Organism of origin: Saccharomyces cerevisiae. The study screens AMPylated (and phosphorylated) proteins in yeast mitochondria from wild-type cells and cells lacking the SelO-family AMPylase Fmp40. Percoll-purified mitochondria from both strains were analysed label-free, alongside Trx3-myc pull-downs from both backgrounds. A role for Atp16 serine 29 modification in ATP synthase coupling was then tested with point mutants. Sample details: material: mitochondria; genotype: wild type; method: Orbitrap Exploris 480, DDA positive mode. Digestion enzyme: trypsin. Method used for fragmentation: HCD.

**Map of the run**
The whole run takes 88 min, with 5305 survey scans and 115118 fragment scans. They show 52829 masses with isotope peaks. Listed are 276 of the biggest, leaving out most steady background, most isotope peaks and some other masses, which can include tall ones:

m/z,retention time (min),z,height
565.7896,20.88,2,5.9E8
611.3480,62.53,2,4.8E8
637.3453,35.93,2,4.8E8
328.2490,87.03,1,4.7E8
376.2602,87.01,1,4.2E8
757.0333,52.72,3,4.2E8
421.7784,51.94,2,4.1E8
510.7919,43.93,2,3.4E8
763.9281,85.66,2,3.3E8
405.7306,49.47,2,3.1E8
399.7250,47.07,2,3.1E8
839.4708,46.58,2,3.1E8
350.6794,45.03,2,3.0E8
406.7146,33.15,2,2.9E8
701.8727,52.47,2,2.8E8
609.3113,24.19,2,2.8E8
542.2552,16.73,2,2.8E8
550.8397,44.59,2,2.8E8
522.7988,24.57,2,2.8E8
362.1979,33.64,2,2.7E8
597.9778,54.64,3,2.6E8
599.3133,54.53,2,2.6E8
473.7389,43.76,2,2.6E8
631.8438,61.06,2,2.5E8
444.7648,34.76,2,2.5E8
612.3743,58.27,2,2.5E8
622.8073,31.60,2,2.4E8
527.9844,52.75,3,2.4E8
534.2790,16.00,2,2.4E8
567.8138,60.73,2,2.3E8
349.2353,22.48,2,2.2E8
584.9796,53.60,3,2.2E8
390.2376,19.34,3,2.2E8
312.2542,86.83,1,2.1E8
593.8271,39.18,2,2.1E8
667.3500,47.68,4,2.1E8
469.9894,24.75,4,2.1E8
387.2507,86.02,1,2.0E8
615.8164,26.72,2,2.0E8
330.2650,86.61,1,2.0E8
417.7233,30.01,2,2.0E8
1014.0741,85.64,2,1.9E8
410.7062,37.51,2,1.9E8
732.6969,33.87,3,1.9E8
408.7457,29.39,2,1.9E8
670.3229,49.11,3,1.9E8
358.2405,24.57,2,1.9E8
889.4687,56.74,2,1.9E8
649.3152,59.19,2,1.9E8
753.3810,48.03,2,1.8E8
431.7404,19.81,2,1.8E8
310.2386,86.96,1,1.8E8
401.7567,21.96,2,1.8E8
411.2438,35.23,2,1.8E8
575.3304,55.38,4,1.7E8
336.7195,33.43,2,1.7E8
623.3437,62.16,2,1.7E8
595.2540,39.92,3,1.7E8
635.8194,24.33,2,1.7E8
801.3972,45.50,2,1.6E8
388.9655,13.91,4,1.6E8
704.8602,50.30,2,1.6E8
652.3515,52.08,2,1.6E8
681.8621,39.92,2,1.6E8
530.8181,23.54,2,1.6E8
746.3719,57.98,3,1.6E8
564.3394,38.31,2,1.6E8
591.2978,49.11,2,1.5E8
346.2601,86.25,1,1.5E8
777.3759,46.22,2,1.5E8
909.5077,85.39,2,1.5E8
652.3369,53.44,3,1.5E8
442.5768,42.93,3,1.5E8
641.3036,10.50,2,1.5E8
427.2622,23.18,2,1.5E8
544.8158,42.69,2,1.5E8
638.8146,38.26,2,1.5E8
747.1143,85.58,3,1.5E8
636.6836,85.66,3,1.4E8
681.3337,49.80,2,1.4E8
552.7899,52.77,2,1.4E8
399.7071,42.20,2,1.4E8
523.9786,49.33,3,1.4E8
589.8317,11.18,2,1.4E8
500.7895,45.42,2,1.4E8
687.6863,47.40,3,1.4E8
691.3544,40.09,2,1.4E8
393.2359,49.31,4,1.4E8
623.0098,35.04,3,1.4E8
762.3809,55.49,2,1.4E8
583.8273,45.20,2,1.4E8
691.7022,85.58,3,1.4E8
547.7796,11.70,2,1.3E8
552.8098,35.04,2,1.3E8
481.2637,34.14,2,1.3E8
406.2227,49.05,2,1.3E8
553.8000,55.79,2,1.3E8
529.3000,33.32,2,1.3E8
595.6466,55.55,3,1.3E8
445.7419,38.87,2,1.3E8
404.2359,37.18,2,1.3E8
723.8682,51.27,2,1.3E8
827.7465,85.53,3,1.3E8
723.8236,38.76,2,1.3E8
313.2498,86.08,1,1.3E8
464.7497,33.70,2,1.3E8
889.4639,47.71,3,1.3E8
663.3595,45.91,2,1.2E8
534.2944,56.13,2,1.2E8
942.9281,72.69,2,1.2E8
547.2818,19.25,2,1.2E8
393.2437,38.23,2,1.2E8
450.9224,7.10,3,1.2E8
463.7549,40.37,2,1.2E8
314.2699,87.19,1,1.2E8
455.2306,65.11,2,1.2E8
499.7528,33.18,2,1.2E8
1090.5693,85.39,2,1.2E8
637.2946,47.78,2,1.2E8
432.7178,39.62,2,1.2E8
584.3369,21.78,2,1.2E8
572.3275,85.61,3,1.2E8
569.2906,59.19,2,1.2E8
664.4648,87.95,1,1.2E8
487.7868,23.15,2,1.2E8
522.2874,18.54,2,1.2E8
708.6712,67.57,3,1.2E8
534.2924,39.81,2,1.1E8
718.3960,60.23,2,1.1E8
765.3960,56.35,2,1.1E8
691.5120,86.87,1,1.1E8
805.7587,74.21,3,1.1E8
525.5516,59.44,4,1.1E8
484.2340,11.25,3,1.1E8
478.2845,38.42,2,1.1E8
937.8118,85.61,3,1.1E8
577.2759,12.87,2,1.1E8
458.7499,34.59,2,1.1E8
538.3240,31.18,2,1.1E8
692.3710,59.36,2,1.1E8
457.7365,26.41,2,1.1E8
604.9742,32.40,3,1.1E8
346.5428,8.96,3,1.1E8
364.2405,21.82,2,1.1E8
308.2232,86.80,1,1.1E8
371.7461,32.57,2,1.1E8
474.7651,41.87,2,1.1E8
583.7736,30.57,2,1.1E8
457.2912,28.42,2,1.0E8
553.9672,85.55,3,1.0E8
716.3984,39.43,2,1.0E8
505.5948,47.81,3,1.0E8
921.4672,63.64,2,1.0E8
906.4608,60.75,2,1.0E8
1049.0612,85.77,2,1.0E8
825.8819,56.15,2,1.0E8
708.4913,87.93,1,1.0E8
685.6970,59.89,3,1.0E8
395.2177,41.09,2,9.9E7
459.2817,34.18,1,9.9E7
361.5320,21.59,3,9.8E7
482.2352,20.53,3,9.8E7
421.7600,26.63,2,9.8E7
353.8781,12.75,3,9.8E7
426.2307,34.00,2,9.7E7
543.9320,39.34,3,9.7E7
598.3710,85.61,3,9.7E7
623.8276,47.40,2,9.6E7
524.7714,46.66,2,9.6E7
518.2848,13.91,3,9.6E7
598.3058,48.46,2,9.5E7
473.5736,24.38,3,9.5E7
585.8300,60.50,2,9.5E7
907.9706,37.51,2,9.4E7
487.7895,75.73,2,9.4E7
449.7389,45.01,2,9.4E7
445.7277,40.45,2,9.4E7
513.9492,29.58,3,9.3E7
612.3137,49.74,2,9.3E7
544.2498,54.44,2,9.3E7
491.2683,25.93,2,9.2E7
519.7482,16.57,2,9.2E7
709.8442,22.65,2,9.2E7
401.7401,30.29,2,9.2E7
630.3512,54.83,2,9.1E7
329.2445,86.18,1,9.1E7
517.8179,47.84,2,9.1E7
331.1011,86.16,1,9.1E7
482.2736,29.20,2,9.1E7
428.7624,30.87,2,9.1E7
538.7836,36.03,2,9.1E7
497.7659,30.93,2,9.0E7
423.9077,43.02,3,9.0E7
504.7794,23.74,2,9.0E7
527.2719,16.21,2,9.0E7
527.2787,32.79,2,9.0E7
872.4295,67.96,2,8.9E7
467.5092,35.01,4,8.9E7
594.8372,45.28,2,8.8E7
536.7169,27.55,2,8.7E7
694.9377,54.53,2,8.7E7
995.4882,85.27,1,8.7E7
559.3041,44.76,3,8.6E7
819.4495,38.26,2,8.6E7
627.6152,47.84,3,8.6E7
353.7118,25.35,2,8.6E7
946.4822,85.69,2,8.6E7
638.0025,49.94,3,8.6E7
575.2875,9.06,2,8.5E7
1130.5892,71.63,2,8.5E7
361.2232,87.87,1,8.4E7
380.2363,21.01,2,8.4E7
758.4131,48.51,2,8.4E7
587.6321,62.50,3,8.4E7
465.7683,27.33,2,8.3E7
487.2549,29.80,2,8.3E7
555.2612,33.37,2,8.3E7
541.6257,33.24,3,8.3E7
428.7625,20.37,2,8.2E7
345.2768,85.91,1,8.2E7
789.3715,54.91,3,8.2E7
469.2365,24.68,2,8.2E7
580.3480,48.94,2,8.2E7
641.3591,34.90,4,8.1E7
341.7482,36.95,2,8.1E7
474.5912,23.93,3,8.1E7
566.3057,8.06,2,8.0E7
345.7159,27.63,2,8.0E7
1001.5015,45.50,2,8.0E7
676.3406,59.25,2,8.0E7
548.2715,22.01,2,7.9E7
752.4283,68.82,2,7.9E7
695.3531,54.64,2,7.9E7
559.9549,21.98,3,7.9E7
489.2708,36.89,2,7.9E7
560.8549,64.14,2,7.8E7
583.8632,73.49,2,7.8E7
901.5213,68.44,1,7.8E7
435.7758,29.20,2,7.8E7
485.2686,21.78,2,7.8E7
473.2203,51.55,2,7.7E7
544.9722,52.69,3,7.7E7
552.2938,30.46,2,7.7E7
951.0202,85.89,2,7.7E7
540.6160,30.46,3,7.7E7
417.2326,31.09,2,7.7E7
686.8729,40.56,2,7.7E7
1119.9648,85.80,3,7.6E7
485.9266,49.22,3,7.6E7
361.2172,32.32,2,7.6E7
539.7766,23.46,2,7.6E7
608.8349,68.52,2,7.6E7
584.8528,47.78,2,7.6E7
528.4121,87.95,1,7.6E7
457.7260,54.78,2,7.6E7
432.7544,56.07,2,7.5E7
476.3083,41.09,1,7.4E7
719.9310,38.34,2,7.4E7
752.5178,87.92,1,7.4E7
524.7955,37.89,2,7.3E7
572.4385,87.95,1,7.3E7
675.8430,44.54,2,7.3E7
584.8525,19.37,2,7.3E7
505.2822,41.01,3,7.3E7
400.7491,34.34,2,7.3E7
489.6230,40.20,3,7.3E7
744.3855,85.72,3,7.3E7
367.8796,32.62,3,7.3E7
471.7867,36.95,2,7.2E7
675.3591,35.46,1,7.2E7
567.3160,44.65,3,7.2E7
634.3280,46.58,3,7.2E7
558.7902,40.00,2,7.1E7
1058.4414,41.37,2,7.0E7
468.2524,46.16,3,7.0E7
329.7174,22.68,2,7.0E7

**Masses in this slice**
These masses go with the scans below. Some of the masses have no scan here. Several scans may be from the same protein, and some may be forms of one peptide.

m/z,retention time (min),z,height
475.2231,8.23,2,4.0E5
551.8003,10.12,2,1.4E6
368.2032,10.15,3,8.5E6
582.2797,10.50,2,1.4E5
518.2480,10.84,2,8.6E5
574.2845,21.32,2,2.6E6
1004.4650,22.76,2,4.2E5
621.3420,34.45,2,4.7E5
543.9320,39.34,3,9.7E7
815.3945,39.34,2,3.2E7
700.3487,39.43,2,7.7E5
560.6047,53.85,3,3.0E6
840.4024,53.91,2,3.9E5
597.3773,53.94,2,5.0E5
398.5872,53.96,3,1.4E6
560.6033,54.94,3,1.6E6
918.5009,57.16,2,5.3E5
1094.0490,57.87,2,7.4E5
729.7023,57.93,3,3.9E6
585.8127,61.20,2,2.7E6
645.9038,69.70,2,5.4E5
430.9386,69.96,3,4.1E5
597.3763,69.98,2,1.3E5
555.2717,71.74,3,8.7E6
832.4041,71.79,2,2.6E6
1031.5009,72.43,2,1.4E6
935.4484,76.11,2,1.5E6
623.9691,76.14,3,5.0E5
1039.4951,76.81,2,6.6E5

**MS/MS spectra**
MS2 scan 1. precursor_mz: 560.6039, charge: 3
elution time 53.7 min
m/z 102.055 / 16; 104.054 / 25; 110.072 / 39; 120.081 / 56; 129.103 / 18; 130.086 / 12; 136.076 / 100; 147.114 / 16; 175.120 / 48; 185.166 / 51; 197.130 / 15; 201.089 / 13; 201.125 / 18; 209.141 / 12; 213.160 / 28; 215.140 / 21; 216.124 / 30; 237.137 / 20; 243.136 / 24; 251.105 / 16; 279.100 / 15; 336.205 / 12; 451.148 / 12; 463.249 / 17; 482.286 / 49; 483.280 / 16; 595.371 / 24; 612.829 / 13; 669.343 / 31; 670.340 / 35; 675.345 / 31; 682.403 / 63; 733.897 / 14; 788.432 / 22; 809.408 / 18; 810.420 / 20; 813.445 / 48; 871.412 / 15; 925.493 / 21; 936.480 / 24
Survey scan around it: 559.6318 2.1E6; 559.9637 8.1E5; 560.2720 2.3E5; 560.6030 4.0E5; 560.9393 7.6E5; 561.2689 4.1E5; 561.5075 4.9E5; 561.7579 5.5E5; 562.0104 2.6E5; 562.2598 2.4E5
Shortlist:
1. YDLM(ox)NDVMSLGIHR 90%
Fragment ions: 175.120: y1, 482.286: y4, 595.371: y5, 682.403: y6, 813.445: y7, 279.100: b2, 251.105: a2, 104.054: immonium M, 110.072: immonium H, 136.076: immonium Y

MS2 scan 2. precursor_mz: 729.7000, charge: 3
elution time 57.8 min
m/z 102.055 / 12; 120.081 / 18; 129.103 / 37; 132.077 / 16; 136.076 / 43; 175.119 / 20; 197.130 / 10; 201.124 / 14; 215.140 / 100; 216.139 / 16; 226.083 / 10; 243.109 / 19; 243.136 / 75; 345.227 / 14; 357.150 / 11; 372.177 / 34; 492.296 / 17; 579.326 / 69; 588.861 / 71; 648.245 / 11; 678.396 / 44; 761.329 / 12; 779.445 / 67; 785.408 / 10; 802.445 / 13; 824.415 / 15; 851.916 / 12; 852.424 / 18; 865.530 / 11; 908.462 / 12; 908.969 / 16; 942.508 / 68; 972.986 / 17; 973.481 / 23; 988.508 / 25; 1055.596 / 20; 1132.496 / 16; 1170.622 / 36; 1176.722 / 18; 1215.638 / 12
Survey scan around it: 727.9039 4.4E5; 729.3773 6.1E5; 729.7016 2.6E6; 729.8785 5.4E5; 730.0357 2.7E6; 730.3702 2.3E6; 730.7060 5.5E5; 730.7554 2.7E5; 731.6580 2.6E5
Shortlist:
1. LEEIDSDSKDIYTVSFGIR 99%
Fragment ions: 175.119: y1, 345.227: y3, 492.296: y4, 579.326: y5, 678.396: y6, 779.445: y7, 942.508: y8, 1055.596: y9, 1170.622: y10, 851.916: y15^2, 908.462: y16^2, 972.986: y17^2, 243.136: b2, 372.177: b3, 1132.496: b10, 785.408: y14-H2O^2, 215.140: a2, 201.124: internal TV, 102.055: immonium E, 120.081: immonium F, 136.076: immonium Y, 852.424: y15^2 isotope, 908.969: y16^2 isotope, 973.481: y17^2 isotope

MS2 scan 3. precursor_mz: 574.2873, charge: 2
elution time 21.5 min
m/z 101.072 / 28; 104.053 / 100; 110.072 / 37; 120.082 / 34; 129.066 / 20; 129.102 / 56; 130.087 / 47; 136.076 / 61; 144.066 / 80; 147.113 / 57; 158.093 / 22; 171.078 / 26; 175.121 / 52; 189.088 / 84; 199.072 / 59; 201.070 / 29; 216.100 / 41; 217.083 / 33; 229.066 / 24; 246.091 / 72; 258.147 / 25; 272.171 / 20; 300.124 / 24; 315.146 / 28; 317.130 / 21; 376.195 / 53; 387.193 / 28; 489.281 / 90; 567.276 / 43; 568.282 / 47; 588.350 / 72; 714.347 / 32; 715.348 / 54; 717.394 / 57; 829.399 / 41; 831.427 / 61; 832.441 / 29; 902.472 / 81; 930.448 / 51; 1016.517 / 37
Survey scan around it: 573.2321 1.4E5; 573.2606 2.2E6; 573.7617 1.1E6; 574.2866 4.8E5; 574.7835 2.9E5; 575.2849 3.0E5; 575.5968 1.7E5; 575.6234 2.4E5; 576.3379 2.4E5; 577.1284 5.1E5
Shortlist:
1. MNANEVISNR 90%
Fragment ions: 175.121: y1, 376.195: y3, 489.281: y4, 588.350: y5, 717.394: y6, 831.427: y7, 902.472: y8, 1016.517: y9, 246.091: b2, 317.130: b3, 158.093: y1-NH3, 229.066: b2-NH3, 104.053: immonium M

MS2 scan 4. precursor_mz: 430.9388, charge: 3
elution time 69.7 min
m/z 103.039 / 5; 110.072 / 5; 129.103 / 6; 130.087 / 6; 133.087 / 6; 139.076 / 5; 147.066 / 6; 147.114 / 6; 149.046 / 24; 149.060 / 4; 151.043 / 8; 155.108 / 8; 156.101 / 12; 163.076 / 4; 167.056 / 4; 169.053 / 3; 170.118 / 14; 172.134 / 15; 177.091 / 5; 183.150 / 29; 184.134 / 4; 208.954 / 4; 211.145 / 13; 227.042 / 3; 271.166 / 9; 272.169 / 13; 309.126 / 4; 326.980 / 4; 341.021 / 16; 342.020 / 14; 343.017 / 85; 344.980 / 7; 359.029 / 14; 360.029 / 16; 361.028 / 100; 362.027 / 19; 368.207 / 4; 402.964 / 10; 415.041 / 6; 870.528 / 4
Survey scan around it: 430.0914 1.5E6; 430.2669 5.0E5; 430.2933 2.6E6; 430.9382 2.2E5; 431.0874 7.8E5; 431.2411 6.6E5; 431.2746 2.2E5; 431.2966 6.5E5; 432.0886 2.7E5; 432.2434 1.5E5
Shortlist:
1. PLPLVHAFGVLK 40%
2. another sequence or form 60%
Fragment ions: 147.114: y1, 870.528: y8, 211.145: b2, 129.103: y1-H2O, 130.087: y1-NH3, 183.150: a2, 110.072: immonium H

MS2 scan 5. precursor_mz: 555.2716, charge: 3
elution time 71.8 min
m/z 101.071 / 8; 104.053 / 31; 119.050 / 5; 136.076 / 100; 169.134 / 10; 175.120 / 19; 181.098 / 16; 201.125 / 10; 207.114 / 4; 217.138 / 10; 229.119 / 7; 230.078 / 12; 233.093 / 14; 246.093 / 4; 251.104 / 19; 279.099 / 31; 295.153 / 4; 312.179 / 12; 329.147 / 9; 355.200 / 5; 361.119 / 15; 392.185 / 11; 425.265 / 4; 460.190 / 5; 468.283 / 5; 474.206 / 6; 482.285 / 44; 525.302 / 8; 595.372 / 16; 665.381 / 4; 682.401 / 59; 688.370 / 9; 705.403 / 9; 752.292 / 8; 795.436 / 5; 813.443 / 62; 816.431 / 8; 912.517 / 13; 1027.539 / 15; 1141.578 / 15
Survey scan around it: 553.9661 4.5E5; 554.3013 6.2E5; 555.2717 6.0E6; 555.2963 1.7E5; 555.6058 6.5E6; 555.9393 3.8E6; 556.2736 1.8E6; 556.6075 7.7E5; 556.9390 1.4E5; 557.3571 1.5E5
Against scan 1, this peptide measures about 16.00 Da lighter. Shared peaks include that scan's b2, y1, y4, y5, y6 and y7.
Shortlist:
1. YDLMNDVMSLGIHR 99%
Fragment ions: 175.120: y1, 312.179: y2, 425.265: y3, 482.285: y4, 595.372: y5, 682.401: y6, 813.443: y7, 912.517: y8, 1027.539: y9, 1141.578: y10, 279.099: b2, 392.185: b3, 752.292: b6, 295.153: y2-NH3, 665.381: y6-NH3, 795.436: y7-H2O, 251.104: a2, 201.125: internal SL, 229.119: internal DL, 230.078: internal ND, 246.093: internal MN, 329.147: internal NDV, 361.119: internal MND, 460.190: internal MNDV, 474.206: internal DLMN, 104.053: immonium M, 136.076: immonium Y

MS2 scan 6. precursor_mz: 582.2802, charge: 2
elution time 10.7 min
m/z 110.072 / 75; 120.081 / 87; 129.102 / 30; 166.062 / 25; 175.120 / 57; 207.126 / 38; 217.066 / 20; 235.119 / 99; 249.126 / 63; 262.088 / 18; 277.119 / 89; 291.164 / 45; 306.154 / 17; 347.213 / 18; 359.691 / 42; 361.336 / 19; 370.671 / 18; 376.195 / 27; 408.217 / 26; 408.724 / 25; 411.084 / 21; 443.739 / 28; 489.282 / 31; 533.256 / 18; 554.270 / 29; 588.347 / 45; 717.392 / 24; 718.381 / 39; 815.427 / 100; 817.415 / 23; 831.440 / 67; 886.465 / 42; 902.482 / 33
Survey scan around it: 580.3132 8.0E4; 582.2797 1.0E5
Against scan 3, the neutral mass is about 15.99 Da heavier. Recurring here: scan 3's y1, y3, y4, y5, y6, y7 and y8.
Shortlist:
1. M(ox)NANEVISNR 99%
Fragment ions: 175.120: y1, 376.195: y3, 489.282: y4, 588.347: y5, 717.392: y6, 831.440: y7, 902.482: y8, 262.088: b2

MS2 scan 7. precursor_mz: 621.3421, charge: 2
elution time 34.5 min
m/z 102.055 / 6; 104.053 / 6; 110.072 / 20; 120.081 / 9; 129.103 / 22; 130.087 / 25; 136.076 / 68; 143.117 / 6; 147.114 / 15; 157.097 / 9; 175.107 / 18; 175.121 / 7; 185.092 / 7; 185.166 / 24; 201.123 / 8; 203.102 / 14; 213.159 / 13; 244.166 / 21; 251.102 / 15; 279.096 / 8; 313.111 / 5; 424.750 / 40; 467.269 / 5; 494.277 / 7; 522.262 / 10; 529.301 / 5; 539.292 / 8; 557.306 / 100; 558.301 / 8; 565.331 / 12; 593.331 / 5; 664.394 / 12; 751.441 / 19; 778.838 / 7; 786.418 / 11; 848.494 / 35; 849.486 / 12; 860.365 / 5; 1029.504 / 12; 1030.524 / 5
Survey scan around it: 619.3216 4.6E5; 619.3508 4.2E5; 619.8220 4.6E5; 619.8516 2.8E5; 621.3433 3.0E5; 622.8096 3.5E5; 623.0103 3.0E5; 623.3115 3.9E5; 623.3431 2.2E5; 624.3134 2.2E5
Shortlist:
1. IVNESLGGLDPK 70%
2. another sequence or form 30%
Fragment ions: 147.114: y1, 244.166: y2, 529.301: y5, 213.159: b2, 129.103: y1-H2O, 130.087: y1-NH3, 185.166: a2, 102.055: immonium E

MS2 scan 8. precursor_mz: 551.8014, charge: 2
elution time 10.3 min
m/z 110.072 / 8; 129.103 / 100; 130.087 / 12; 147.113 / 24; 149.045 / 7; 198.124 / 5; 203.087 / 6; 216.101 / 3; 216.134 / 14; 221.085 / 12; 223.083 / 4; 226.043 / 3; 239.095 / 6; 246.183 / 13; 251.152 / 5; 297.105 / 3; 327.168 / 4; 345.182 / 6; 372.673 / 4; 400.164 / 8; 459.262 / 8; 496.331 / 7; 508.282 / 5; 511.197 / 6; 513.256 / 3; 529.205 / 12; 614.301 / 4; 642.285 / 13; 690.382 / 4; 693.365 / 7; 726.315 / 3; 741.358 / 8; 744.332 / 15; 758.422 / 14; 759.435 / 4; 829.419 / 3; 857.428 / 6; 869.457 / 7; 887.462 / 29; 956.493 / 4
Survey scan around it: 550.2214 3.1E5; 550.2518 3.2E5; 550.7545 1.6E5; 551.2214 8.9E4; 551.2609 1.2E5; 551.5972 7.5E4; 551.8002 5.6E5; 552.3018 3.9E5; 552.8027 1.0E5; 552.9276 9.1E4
Shortlist:
1. SKEFDHIVK 99%
Fragment ions: 147.113: y1, 246.183: y2, 496.331: y4, 758.422: y6, 887.462: y7, 508.282: y8^2, 216.134: b2, 345.182: b3, 744.332: b6, 372.673: b6^2, 857.428: b7, 956.493: b8, 129.103: y1-H2O, 130.087: y1-NH3, 869.457: y7-H2O, 198.124: b2-H2O, 327.168: b3-H2O, 726.315: b6-H2O, 829.419: a7, 251.152: internal HI, 400.164: internal FDH, 529.205: internal EFDH, 110.072: immonium H

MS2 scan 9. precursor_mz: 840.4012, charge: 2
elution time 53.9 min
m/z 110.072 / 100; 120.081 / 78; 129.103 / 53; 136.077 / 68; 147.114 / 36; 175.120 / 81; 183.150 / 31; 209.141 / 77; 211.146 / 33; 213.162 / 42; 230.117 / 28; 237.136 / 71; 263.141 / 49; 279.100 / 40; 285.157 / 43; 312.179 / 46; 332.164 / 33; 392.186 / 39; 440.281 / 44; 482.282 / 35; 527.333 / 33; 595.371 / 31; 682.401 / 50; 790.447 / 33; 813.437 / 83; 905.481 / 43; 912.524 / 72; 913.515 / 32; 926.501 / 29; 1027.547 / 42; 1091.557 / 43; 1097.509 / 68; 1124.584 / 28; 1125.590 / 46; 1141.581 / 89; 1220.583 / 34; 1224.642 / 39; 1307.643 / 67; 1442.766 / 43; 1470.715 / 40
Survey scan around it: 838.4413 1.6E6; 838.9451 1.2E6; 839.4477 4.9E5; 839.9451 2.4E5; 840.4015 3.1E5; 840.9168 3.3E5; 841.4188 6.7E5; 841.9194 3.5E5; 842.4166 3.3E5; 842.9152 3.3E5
The same neutral mass as scan 1, in a different charge state and at about the same time. Shared peaks include that scan's b2, y1, y4, y5, y6 and y7.
Shortlist:
1. YDLM(ox)NDVMSLGIHR 99%
Fragment ions: 175.120: y1, 312.179: y2, 482.282: y4, 595.371: y5, 682.401: y6, 813.437: y7, 912.524: y8, 1027.547: y9, 1141.581: y10, 279.100: b2, 392.186: b3, 332.164: internal MSL, 110.072: immonium H, 136.077: immonium Y

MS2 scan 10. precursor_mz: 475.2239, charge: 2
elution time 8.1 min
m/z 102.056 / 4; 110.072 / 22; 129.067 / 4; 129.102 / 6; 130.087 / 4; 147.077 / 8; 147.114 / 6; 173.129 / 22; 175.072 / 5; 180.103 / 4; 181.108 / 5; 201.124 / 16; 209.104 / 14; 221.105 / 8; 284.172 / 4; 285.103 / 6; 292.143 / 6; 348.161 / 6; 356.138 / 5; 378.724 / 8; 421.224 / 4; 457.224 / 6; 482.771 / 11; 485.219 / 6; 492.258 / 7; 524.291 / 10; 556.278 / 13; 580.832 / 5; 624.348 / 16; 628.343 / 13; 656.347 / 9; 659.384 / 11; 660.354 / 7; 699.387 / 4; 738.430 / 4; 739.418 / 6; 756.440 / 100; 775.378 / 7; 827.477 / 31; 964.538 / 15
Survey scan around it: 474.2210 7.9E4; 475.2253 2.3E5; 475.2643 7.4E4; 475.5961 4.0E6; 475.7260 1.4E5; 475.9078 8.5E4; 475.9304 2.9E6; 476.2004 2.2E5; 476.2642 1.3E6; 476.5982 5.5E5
Shortlist:
1. SSDTQFHK 70%
2. another sequence or form 30%
Fragment ions: 147.114: y1, 284.172: y2, 660.354: y5, 775.378: y6, 175.072: b2, 129.102: y1-H2O, 130.087: y1-NH3, 147.077: a2, 110.072: immonium H

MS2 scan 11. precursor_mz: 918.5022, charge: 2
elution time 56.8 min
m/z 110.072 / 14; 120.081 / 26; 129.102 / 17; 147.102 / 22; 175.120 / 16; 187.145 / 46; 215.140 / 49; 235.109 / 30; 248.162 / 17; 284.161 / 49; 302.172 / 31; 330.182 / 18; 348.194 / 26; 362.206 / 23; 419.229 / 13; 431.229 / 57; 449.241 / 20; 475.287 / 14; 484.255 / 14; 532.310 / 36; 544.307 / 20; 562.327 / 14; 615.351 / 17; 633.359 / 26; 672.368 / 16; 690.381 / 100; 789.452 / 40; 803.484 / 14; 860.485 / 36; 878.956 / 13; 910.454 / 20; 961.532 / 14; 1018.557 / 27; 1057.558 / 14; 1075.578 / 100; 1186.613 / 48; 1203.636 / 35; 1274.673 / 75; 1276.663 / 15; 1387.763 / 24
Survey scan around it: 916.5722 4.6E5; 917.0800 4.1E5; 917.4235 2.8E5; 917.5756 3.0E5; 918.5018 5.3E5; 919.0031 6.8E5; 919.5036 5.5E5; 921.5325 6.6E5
Shortlist:
1. TLSFLAQGGTAVGTGLNTK 99%
Fragment ions: 248.162: y2, 362.206: y3, 475.287: y4, 532.310: y5, 690.381: y7, 789.452: y8, 860.485: y9, 961.532: y10, 1018.557: y11, 1075.578: y12, 1274.673: y14, 1387.763: y15, 215.140: b2, 302.172: b3, 449.241: b4, 562.327: b5, 633.359: b6, 1203.636: b13, 129.102: y1-H2O, 672.368: y7-H2O, 1057.558: y12-H2O, 284.161: b3-H2O, 431.229: b4-H2O, 544.307: b5-H2O, 615.351: b6-H2O, 1186.613: b13-NH3, 187.145: a2, 235.109: internal SF, 330.182: internal LSF-H2O, 348.194: internal LSF, 419.229: internal SFLA, 120.081: immonium F

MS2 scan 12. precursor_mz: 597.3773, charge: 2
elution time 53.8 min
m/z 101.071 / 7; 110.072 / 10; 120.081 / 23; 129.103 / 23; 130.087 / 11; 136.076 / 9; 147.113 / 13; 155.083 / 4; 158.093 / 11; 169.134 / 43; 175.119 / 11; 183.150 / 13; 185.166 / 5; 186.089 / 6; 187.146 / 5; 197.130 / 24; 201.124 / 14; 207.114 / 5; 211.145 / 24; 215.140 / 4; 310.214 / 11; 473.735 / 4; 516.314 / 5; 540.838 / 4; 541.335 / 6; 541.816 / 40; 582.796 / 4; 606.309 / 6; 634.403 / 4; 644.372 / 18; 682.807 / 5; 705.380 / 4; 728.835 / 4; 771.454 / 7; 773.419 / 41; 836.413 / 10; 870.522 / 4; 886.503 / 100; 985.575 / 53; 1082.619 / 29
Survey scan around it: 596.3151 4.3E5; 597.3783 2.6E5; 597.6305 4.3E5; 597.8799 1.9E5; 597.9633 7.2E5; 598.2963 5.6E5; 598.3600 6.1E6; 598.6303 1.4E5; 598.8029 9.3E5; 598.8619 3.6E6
Shortlist:
1. LPLVHAFGVLK 90%
Fragment ions: 147.113: y1, 771.454: y7, 870.522: y8, 540.838: y10^2, 211.145: b2, 129.103: y1-H2O, 130.087: y1-NH3, 183.150: a2, 110.072: immonium H, 120.081: immonium F

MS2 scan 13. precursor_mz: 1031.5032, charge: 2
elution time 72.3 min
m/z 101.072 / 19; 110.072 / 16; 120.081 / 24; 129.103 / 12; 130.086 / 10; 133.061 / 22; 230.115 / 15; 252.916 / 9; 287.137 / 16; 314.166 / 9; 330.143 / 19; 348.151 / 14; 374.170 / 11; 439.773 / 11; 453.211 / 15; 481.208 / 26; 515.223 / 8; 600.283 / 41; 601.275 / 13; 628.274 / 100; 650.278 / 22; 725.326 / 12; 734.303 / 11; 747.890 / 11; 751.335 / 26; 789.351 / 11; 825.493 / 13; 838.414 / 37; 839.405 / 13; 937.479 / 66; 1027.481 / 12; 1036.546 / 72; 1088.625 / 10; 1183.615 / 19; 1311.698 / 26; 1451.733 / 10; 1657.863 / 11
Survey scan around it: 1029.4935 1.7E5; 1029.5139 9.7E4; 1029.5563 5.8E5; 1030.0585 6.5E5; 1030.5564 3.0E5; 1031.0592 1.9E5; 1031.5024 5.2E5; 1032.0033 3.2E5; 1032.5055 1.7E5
Shortlist:
1. LDDHFPLVVFQTGSGTQSN 99%
Fragment ions: 133.061: y1, 348.151: y3, 650.278: y7, 751.335: y8, 481.208: b4, 628.274: b5, 725.326: b6, 838.414: b7, 937.479: b8, 1036.546: b9, 1183.615: b10, 1311.698: b11, 330.143: y3-H2O, 734.303: y8-NH3, 1451.733: b13-H2O, 453.211: a4, 600.283: a5, 230.115: internal QT, 287.137: internal QTG, 374.170: internal QTGS, 101.072: immonium Q, 110.072: immonium H, 120.081: immonium F

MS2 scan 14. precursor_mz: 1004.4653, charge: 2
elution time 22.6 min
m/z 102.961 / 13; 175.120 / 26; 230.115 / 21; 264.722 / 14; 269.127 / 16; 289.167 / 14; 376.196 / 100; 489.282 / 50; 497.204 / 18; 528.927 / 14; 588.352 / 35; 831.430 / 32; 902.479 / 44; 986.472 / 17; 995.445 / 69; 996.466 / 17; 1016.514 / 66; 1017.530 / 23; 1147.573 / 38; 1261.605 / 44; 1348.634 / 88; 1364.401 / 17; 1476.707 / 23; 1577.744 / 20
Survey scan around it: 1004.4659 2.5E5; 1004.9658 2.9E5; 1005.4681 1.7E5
Relative to scan 3, this peptide measures about 860.36 Da heavier. The peaks in common include that scan's y1, y3, y4, y5, y7, y8 and y9. Moved by the same mass: scan 3's y6 to 1577.744 (y14 here).
Shortlist:
1. QTGSGTQSNMNANEVISNR 99%
Fragment ions: 175.120: y1, 289.167: y2, 376.196: y3, 489.282: y4, 588.352: y5, 831.430: y7, 902.479: y8, 1016.514: y9, 1147.573: y10, 1261.605: y11, 1348.634: y12, 1476.707: y13, 1577.744: y14, 230.115: b2, 269.127: b3-H2O, 995.445: parent-H2O^2

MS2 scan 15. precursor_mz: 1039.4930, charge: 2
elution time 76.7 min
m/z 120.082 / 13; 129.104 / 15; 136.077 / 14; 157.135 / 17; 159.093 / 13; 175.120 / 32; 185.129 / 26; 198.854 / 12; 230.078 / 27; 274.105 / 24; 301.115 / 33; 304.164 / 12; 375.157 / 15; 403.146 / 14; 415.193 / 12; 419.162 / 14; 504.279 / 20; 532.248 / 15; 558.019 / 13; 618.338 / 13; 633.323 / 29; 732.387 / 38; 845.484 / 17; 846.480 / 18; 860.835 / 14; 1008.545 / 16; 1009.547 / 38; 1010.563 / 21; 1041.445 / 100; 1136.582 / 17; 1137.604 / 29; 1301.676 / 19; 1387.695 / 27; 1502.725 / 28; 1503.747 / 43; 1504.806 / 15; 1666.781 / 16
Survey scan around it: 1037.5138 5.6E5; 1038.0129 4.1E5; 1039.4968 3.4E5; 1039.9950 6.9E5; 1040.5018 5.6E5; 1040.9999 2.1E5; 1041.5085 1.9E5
Shortlist:
1. IANDYDSYQYLVESIER 99%
Fragment ions: 175.120: y1, 304.164: y2, 504.279: y4, 633.323: y5, 732.387: y6, 845.484: y7, 1008.545: y8, 1136.582: y9, 185.129: b2, 157.135: a2, 301.115: internal AND, 136.077: immonium Y

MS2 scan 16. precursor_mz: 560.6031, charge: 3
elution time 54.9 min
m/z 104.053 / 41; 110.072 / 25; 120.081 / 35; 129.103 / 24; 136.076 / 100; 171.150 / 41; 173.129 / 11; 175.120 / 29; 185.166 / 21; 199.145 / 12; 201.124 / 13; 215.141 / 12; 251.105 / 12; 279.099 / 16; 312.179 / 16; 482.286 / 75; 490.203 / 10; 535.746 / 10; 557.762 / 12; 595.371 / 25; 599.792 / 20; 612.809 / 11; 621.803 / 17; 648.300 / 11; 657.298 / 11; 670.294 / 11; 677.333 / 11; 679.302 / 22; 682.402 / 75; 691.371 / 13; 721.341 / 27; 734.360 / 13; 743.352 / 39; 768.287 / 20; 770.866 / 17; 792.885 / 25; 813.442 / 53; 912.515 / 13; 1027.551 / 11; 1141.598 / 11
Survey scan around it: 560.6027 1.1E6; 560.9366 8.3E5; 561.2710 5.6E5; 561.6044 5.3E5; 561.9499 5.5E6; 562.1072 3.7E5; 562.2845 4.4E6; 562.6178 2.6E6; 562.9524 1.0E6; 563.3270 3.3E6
The same neutral mass as scan 9, in a different charge state. Recurring here: that scan's y1, y2, y4, y5, y6, y7, y8 and y9.
Shortlist:
1. YDLM(ox)NDVMSLGIHR 99%
Fragment ions: 175.120: y1, 312.179: y2, 482.286: y4, 595.371: y5, 682.402: y6, 813.442: y7, 912.515: y8, 1027.551: y9, 279.099: b2, 768.287: b6, 251.105: a2, 173.129: internal SL-CO, 201.124: internal SL, 490.203: internal DLM(ox)N, 104.053: immonium M, 110.072: immonium H, 136.076: immonium Y

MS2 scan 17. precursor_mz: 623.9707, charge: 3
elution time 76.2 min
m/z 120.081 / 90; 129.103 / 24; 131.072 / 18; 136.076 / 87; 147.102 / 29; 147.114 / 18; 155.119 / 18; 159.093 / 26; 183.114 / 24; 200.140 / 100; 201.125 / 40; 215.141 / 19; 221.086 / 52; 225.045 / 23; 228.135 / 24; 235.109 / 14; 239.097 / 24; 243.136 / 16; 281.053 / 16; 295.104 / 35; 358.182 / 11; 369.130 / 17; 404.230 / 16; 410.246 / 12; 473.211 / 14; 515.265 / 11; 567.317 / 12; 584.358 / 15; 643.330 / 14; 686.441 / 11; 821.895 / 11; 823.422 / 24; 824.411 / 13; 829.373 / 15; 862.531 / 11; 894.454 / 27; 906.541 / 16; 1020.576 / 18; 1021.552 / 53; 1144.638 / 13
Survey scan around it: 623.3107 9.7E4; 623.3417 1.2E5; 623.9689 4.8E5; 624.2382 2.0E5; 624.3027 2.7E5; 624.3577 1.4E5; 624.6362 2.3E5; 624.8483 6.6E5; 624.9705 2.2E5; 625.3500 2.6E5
Shortlist:
1. IENPLM(ox)DFAYQQWAK 99%
Fragment ions: 147.114: y1, 404.230: y3, 823.422: y6, 894.454: y7, 243.136: b2, 567.317: b5, 829.373: b7, 129.103: y1-H2O, 200.140: y2-H2O, 201.125: y2-NH3, 515.265: y4-NH3, 643.330: y5-NH3, 215.141: a2, 235.109: internal AY, 358.182: internal PLM(ox), 473.211: internal PLM(ox)D, 120.081: immonium F, 136.076: immonium Y, 159.093: immonium W

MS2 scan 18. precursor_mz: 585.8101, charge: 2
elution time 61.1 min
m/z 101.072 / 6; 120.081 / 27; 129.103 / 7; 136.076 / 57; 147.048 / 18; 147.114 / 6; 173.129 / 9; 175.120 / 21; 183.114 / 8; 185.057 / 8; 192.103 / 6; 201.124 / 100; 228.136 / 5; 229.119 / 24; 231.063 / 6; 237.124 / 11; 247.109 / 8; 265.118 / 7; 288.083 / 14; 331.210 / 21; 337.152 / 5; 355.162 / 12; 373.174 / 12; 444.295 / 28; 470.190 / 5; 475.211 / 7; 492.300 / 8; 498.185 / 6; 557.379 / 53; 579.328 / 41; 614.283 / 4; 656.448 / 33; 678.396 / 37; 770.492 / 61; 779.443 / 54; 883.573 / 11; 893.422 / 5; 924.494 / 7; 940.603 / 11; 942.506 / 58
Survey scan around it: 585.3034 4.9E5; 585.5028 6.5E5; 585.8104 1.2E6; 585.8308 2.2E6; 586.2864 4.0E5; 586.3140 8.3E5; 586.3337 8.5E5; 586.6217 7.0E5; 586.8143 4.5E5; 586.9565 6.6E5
Relative to scan 2, this peptide measures about 1016.47 Da lighter. Recurring here: that scan's y1, y5, y6, y7 and y8.
Shortlist:
1. DIYTVSFGIR 90%
Fragment ions: 175.120: y1, 579.328: y5, 678.396: y6, 779.443: y7, 942.506: y8, 229.119: b2, 924.494: y8-H2O, 201.124: a2, 237.124: internal YT-CO, 247.109: internal YT-H2O, 265.118: internal YT, 120.081: immonium F, 136.076: immonium Y

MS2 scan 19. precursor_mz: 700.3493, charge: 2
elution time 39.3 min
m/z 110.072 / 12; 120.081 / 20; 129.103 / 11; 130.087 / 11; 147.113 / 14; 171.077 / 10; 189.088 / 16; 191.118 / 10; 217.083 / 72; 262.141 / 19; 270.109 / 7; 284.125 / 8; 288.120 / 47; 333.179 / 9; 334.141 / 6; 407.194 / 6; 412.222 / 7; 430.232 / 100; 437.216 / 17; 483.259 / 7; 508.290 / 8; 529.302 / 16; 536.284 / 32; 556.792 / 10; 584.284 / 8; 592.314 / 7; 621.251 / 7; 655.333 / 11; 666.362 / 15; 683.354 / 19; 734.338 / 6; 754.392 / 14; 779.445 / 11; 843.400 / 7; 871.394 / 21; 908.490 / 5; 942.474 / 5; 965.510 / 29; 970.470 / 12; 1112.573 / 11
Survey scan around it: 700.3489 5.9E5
Shortlist:
1. TDAFGEIHVPADK 99%
Fragment ions: 147.113: y1, 262.141: y2, 333.179: y3, 430.232: y4, 529.302: y5, 666.362: y6, 779.445: y7, 908.490: y8, 965.510: y9, 483.259: y9^2, 1112.573: y10, 556.792: y10^2, 592.314: y11^2, 217.083: b2, 288.120: b3, 621.251: b6, 734.338: b7, 871.394: b8, 970.470: b9, 129.103: y1-H2O, 130.087: y1-NH3, 412.222: y4-H2O, 270.109: b3-H2O, 189.088: a2, 843.400: a8, 942.474: a9, 284.125: internal PAD, 334.141: internal DAF, 437.216: internal GEIH, 110.072: immonium H, 120.081: immonium F

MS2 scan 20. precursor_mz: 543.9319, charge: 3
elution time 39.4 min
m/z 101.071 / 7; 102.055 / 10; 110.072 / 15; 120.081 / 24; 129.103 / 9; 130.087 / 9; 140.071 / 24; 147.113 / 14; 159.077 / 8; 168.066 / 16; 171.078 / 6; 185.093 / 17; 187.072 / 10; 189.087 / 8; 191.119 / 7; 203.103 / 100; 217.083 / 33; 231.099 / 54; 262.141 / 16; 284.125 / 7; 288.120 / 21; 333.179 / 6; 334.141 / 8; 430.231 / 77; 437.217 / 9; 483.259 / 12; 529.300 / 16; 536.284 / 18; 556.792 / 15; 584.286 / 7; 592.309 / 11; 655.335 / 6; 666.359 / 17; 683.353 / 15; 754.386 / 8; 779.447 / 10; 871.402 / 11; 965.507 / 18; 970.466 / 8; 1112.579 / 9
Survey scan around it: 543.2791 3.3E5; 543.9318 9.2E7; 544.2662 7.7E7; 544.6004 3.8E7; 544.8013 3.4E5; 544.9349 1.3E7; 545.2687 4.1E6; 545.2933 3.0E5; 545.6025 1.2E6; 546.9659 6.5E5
Compared with scan 19, this peptide measures about 230.09 Da heavier. Shared peaks include that scan's y5, y6, y7, y9, y9^2, y10, y10^2 and y11^2.
Shortlist:
1. TETDAFGEIHVPADK 99%
Fragment ions: 147.113: y1, 262.141: y2, 333.179: y3, 430.231: y4, 529.300: y5, 666.359: y6, 779.447: y7, 965.507: y9, 483.259: y9^2, 1112.579: y10, 556.792: y10^2, 592.309: y11^2, 231.099: b2, 129.103: y1-H2O, 130.087: y1-NH3, 203.103: a2, 159.077: internal DA-CO, 187.072: internal DA, 189.087: internal TD-CO, 217.083: internal TD, 284.125: internal PAD, 288.120: internal TDA, 334.141: internal DAF, 437.217: internal GEIH, 102.055: immonium E, 110.072: immonium H, 120.081: immonium F

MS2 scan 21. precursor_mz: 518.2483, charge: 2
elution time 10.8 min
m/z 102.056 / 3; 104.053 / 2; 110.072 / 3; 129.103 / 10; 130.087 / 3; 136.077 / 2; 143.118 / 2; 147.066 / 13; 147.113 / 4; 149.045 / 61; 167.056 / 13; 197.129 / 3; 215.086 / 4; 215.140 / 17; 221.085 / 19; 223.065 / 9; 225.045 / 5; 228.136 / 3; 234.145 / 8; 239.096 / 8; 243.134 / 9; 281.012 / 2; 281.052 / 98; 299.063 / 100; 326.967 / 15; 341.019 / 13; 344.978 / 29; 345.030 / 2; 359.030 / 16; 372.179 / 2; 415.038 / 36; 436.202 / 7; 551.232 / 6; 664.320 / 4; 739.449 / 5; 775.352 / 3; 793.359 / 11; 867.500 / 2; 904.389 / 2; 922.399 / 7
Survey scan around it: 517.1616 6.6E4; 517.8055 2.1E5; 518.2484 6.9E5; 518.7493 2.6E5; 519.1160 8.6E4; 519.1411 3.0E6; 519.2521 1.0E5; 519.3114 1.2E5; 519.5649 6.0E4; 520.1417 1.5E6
Shortlist:
1. LEEIDSDSK 90%
Fragment ions: 147.113: y1, 234.145: y2, 436.202: y4, 551.232: y5, 664.320: y6, 793.359: y7, 922.399: y8, 243.134: b2, 372.179: b3, 129.103: y1-H2O, 130.087: y1-NH3, 775.352: y7-H2O, 904.389: y8-H2O, 215.140: a2, 102.056: immonium E

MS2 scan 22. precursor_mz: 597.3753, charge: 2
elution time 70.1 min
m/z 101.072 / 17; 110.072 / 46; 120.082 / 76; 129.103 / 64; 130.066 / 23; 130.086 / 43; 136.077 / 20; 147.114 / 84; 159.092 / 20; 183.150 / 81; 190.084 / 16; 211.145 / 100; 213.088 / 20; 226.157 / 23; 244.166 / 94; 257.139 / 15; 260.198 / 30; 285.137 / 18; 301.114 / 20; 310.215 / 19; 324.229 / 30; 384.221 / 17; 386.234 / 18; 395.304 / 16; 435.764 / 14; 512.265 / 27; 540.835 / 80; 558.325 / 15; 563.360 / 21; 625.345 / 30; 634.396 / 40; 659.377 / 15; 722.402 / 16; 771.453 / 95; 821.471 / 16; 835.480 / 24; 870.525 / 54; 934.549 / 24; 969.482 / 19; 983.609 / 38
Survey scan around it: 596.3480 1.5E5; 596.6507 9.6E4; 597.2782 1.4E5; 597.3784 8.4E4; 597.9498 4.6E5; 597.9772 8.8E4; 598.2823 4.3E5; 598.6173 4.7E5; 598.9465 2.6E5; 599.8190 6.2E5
The same precursor as scan 12, but 16 min later. The peaks in common include scan 12's b2, y1, y7, y8 and y10^2.
Shortlist:
1. LPLVHAFGVLK 99%
Fragment ions: 147.114: y1, 260.198: y2, 563.360: y5, 634.396: y6, 771.453: y7, 386.234: y7^2, 870.525: y8, 435.764: y8^2, 983.609: y9, 540.835: y10^2, 211.145: b2, 324.229: b3, 835.480: b8, 934.549: b9, 129.103: y1-H2O, 130.086: y1-NH3, 183.150: a2, 310.215: internal PLV, 110.072: immonium H, 120.082: immonium F

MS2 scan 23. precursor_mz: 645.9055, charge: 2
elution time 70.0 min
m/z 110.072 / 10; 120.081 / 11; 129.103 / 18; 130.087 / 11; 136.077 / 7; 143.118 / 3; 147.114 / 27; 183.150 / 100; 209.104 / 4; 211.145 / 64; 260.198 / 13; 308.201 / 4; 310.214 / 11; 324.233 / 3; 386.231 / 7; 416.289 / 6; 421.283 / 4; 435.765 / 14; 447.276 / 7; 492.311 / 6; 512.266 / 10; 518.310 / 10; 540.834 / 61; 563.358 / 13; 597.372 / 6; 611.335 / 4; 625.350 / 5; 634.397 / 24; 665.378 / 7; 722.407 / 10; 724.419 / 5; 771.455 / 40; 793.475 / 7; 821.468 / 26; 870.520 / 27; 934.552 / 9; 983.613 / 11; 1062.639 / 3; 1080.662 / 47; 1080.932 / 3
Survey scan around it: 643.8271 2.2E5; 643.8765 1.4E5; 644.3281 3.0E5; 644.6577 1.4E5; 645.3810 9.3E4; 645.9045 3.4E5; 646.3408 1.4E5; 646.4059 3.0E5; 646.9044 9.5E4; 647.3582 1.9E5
Relative to scan 12, this peptide measures about 97.06 Da heavier. Shared peaks include that scan's y1, y7, y8 and y10^2. Moved by the same mass: that scan's b2 to 308.201 (b3 here).
Shortlist:
1. PLPLVHAFGVLK 99%
Fragment ions: 147.114: y1, 260.198: y2, 416.289: y4, 563.358: y5, 634.397: y6, 771.455: y7, 386.231: y7^2, 870.520: y8, 435.765: y8^2, 983.613: y9, 492.311: y9^2, 1080.662: y10, 540.834: y10^2, 597.372: y11^2, 211.145: b2, 308.201: b3, 421.283: b4, 129.103: y1-H2O, 130.087: y1-NH3, 183.150: a2, 209.104: internal HA, 310.214: internal PLV, 447.276: internal PLVH, 518.310: internal PLVHA, 665.378: internal PLVHAF, 110.072: immonium H, 120.081: immonium F

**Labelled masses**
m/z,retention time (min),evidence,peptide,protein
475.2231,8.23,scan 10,SSDTQFHK (uncertain),"ACP1, if the peptide is right"
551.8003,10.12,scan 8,SKEFDHIVK,FUM1
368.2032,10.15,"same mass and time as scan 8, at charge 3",SKEFDHIVK,FUM1
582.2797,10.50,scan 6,M(ox)NANEVISNR,FUM1
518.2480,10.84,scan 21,LEEIDSDSK,COQ5
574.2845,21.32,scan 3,MNANEVISNR,FUM1
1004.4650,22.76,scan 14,QTGSGTQSNMNANEVISNR,FUM1
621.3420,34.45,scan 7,IVNESLGGLDPK (uncertain),"FUM1, if the peptide is right"
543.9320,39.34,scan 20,TETDAFGEIHVPADK,FUM1
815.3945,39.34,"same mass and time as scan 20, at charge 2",TETDAFGEIHVPADK,FUM1
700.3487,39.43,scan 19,TDAFGEIHVPADK,FUM1
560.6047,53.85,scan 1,YDLM(ox)NDVMSLGIHR,COQ5
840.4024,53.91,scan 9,YDLM(ox)NDVMSLGIHR,COQ5
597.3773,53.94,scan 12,LPLVHAFGVLK,FUM1
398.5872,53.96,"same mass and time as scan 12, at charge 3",LPLVHAFGVLK,FUM1
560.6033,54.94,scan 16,YDLM(ox)NDVMSLGIHR,COQ5
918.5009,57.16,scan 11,TLSFLAQGGTAVGTGLNTK,FUM1
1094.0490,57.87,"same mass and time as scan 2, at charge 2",LEEIDSDSKDIYTVSFGIR,COQ5
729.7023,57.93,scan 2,LEEIDSDSKDIYTVSFGIR,COQ5
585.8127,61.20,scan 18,DIYTVSFGIR,COQ5
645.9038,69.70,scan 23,PLPLVHAFGVLK,FUM1
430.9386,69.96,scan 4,PLPLVHAFGVLK (only a guess),"FUM1, if the peptide is right"
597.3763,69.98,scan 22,LPLVHAFGVLK,FUM1
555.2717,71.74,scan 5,YDLMNDVMSLGIHR,COQ5
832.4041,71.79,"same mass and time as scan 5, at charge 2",YDLMNDVMSLGIHR,COQ5
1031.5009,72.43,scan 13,LDDHFPLVVFQTGSGTQSN,FUM1
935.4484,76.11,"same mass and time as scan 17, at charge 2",IENPLM(ox)DFAYQQWAK,COQ5
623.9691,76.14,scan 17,IENPLM(ox)DFAYQQWAK,COQ5
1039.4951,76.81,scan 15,IANDYDSYQYLVESIER,COQ5

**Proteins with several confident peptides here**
- Scans 1, 2, 5, 9, 15, 16, 17, 18 and 21: 6 peptides of 2-methoxy-6-polyprenyl-1,4-benzoquinol methylase, mitochondrial (COQ5, P49017). These scans cover residues 78-91, 183-201, 231-245 and 254-270 of its 307 residues.
- Scans 3, 6, 8, 11, 12, 13, 14, 19, 20, 22 and 23: 9 peptides of Fumarate hydratase, mitochondrial (FUM1, P08417). These scans cover residues 30-44, 67-78, 111-139, 200-208 and 246-264 of its 488 residues. Scans 4 and 7 may belong here too.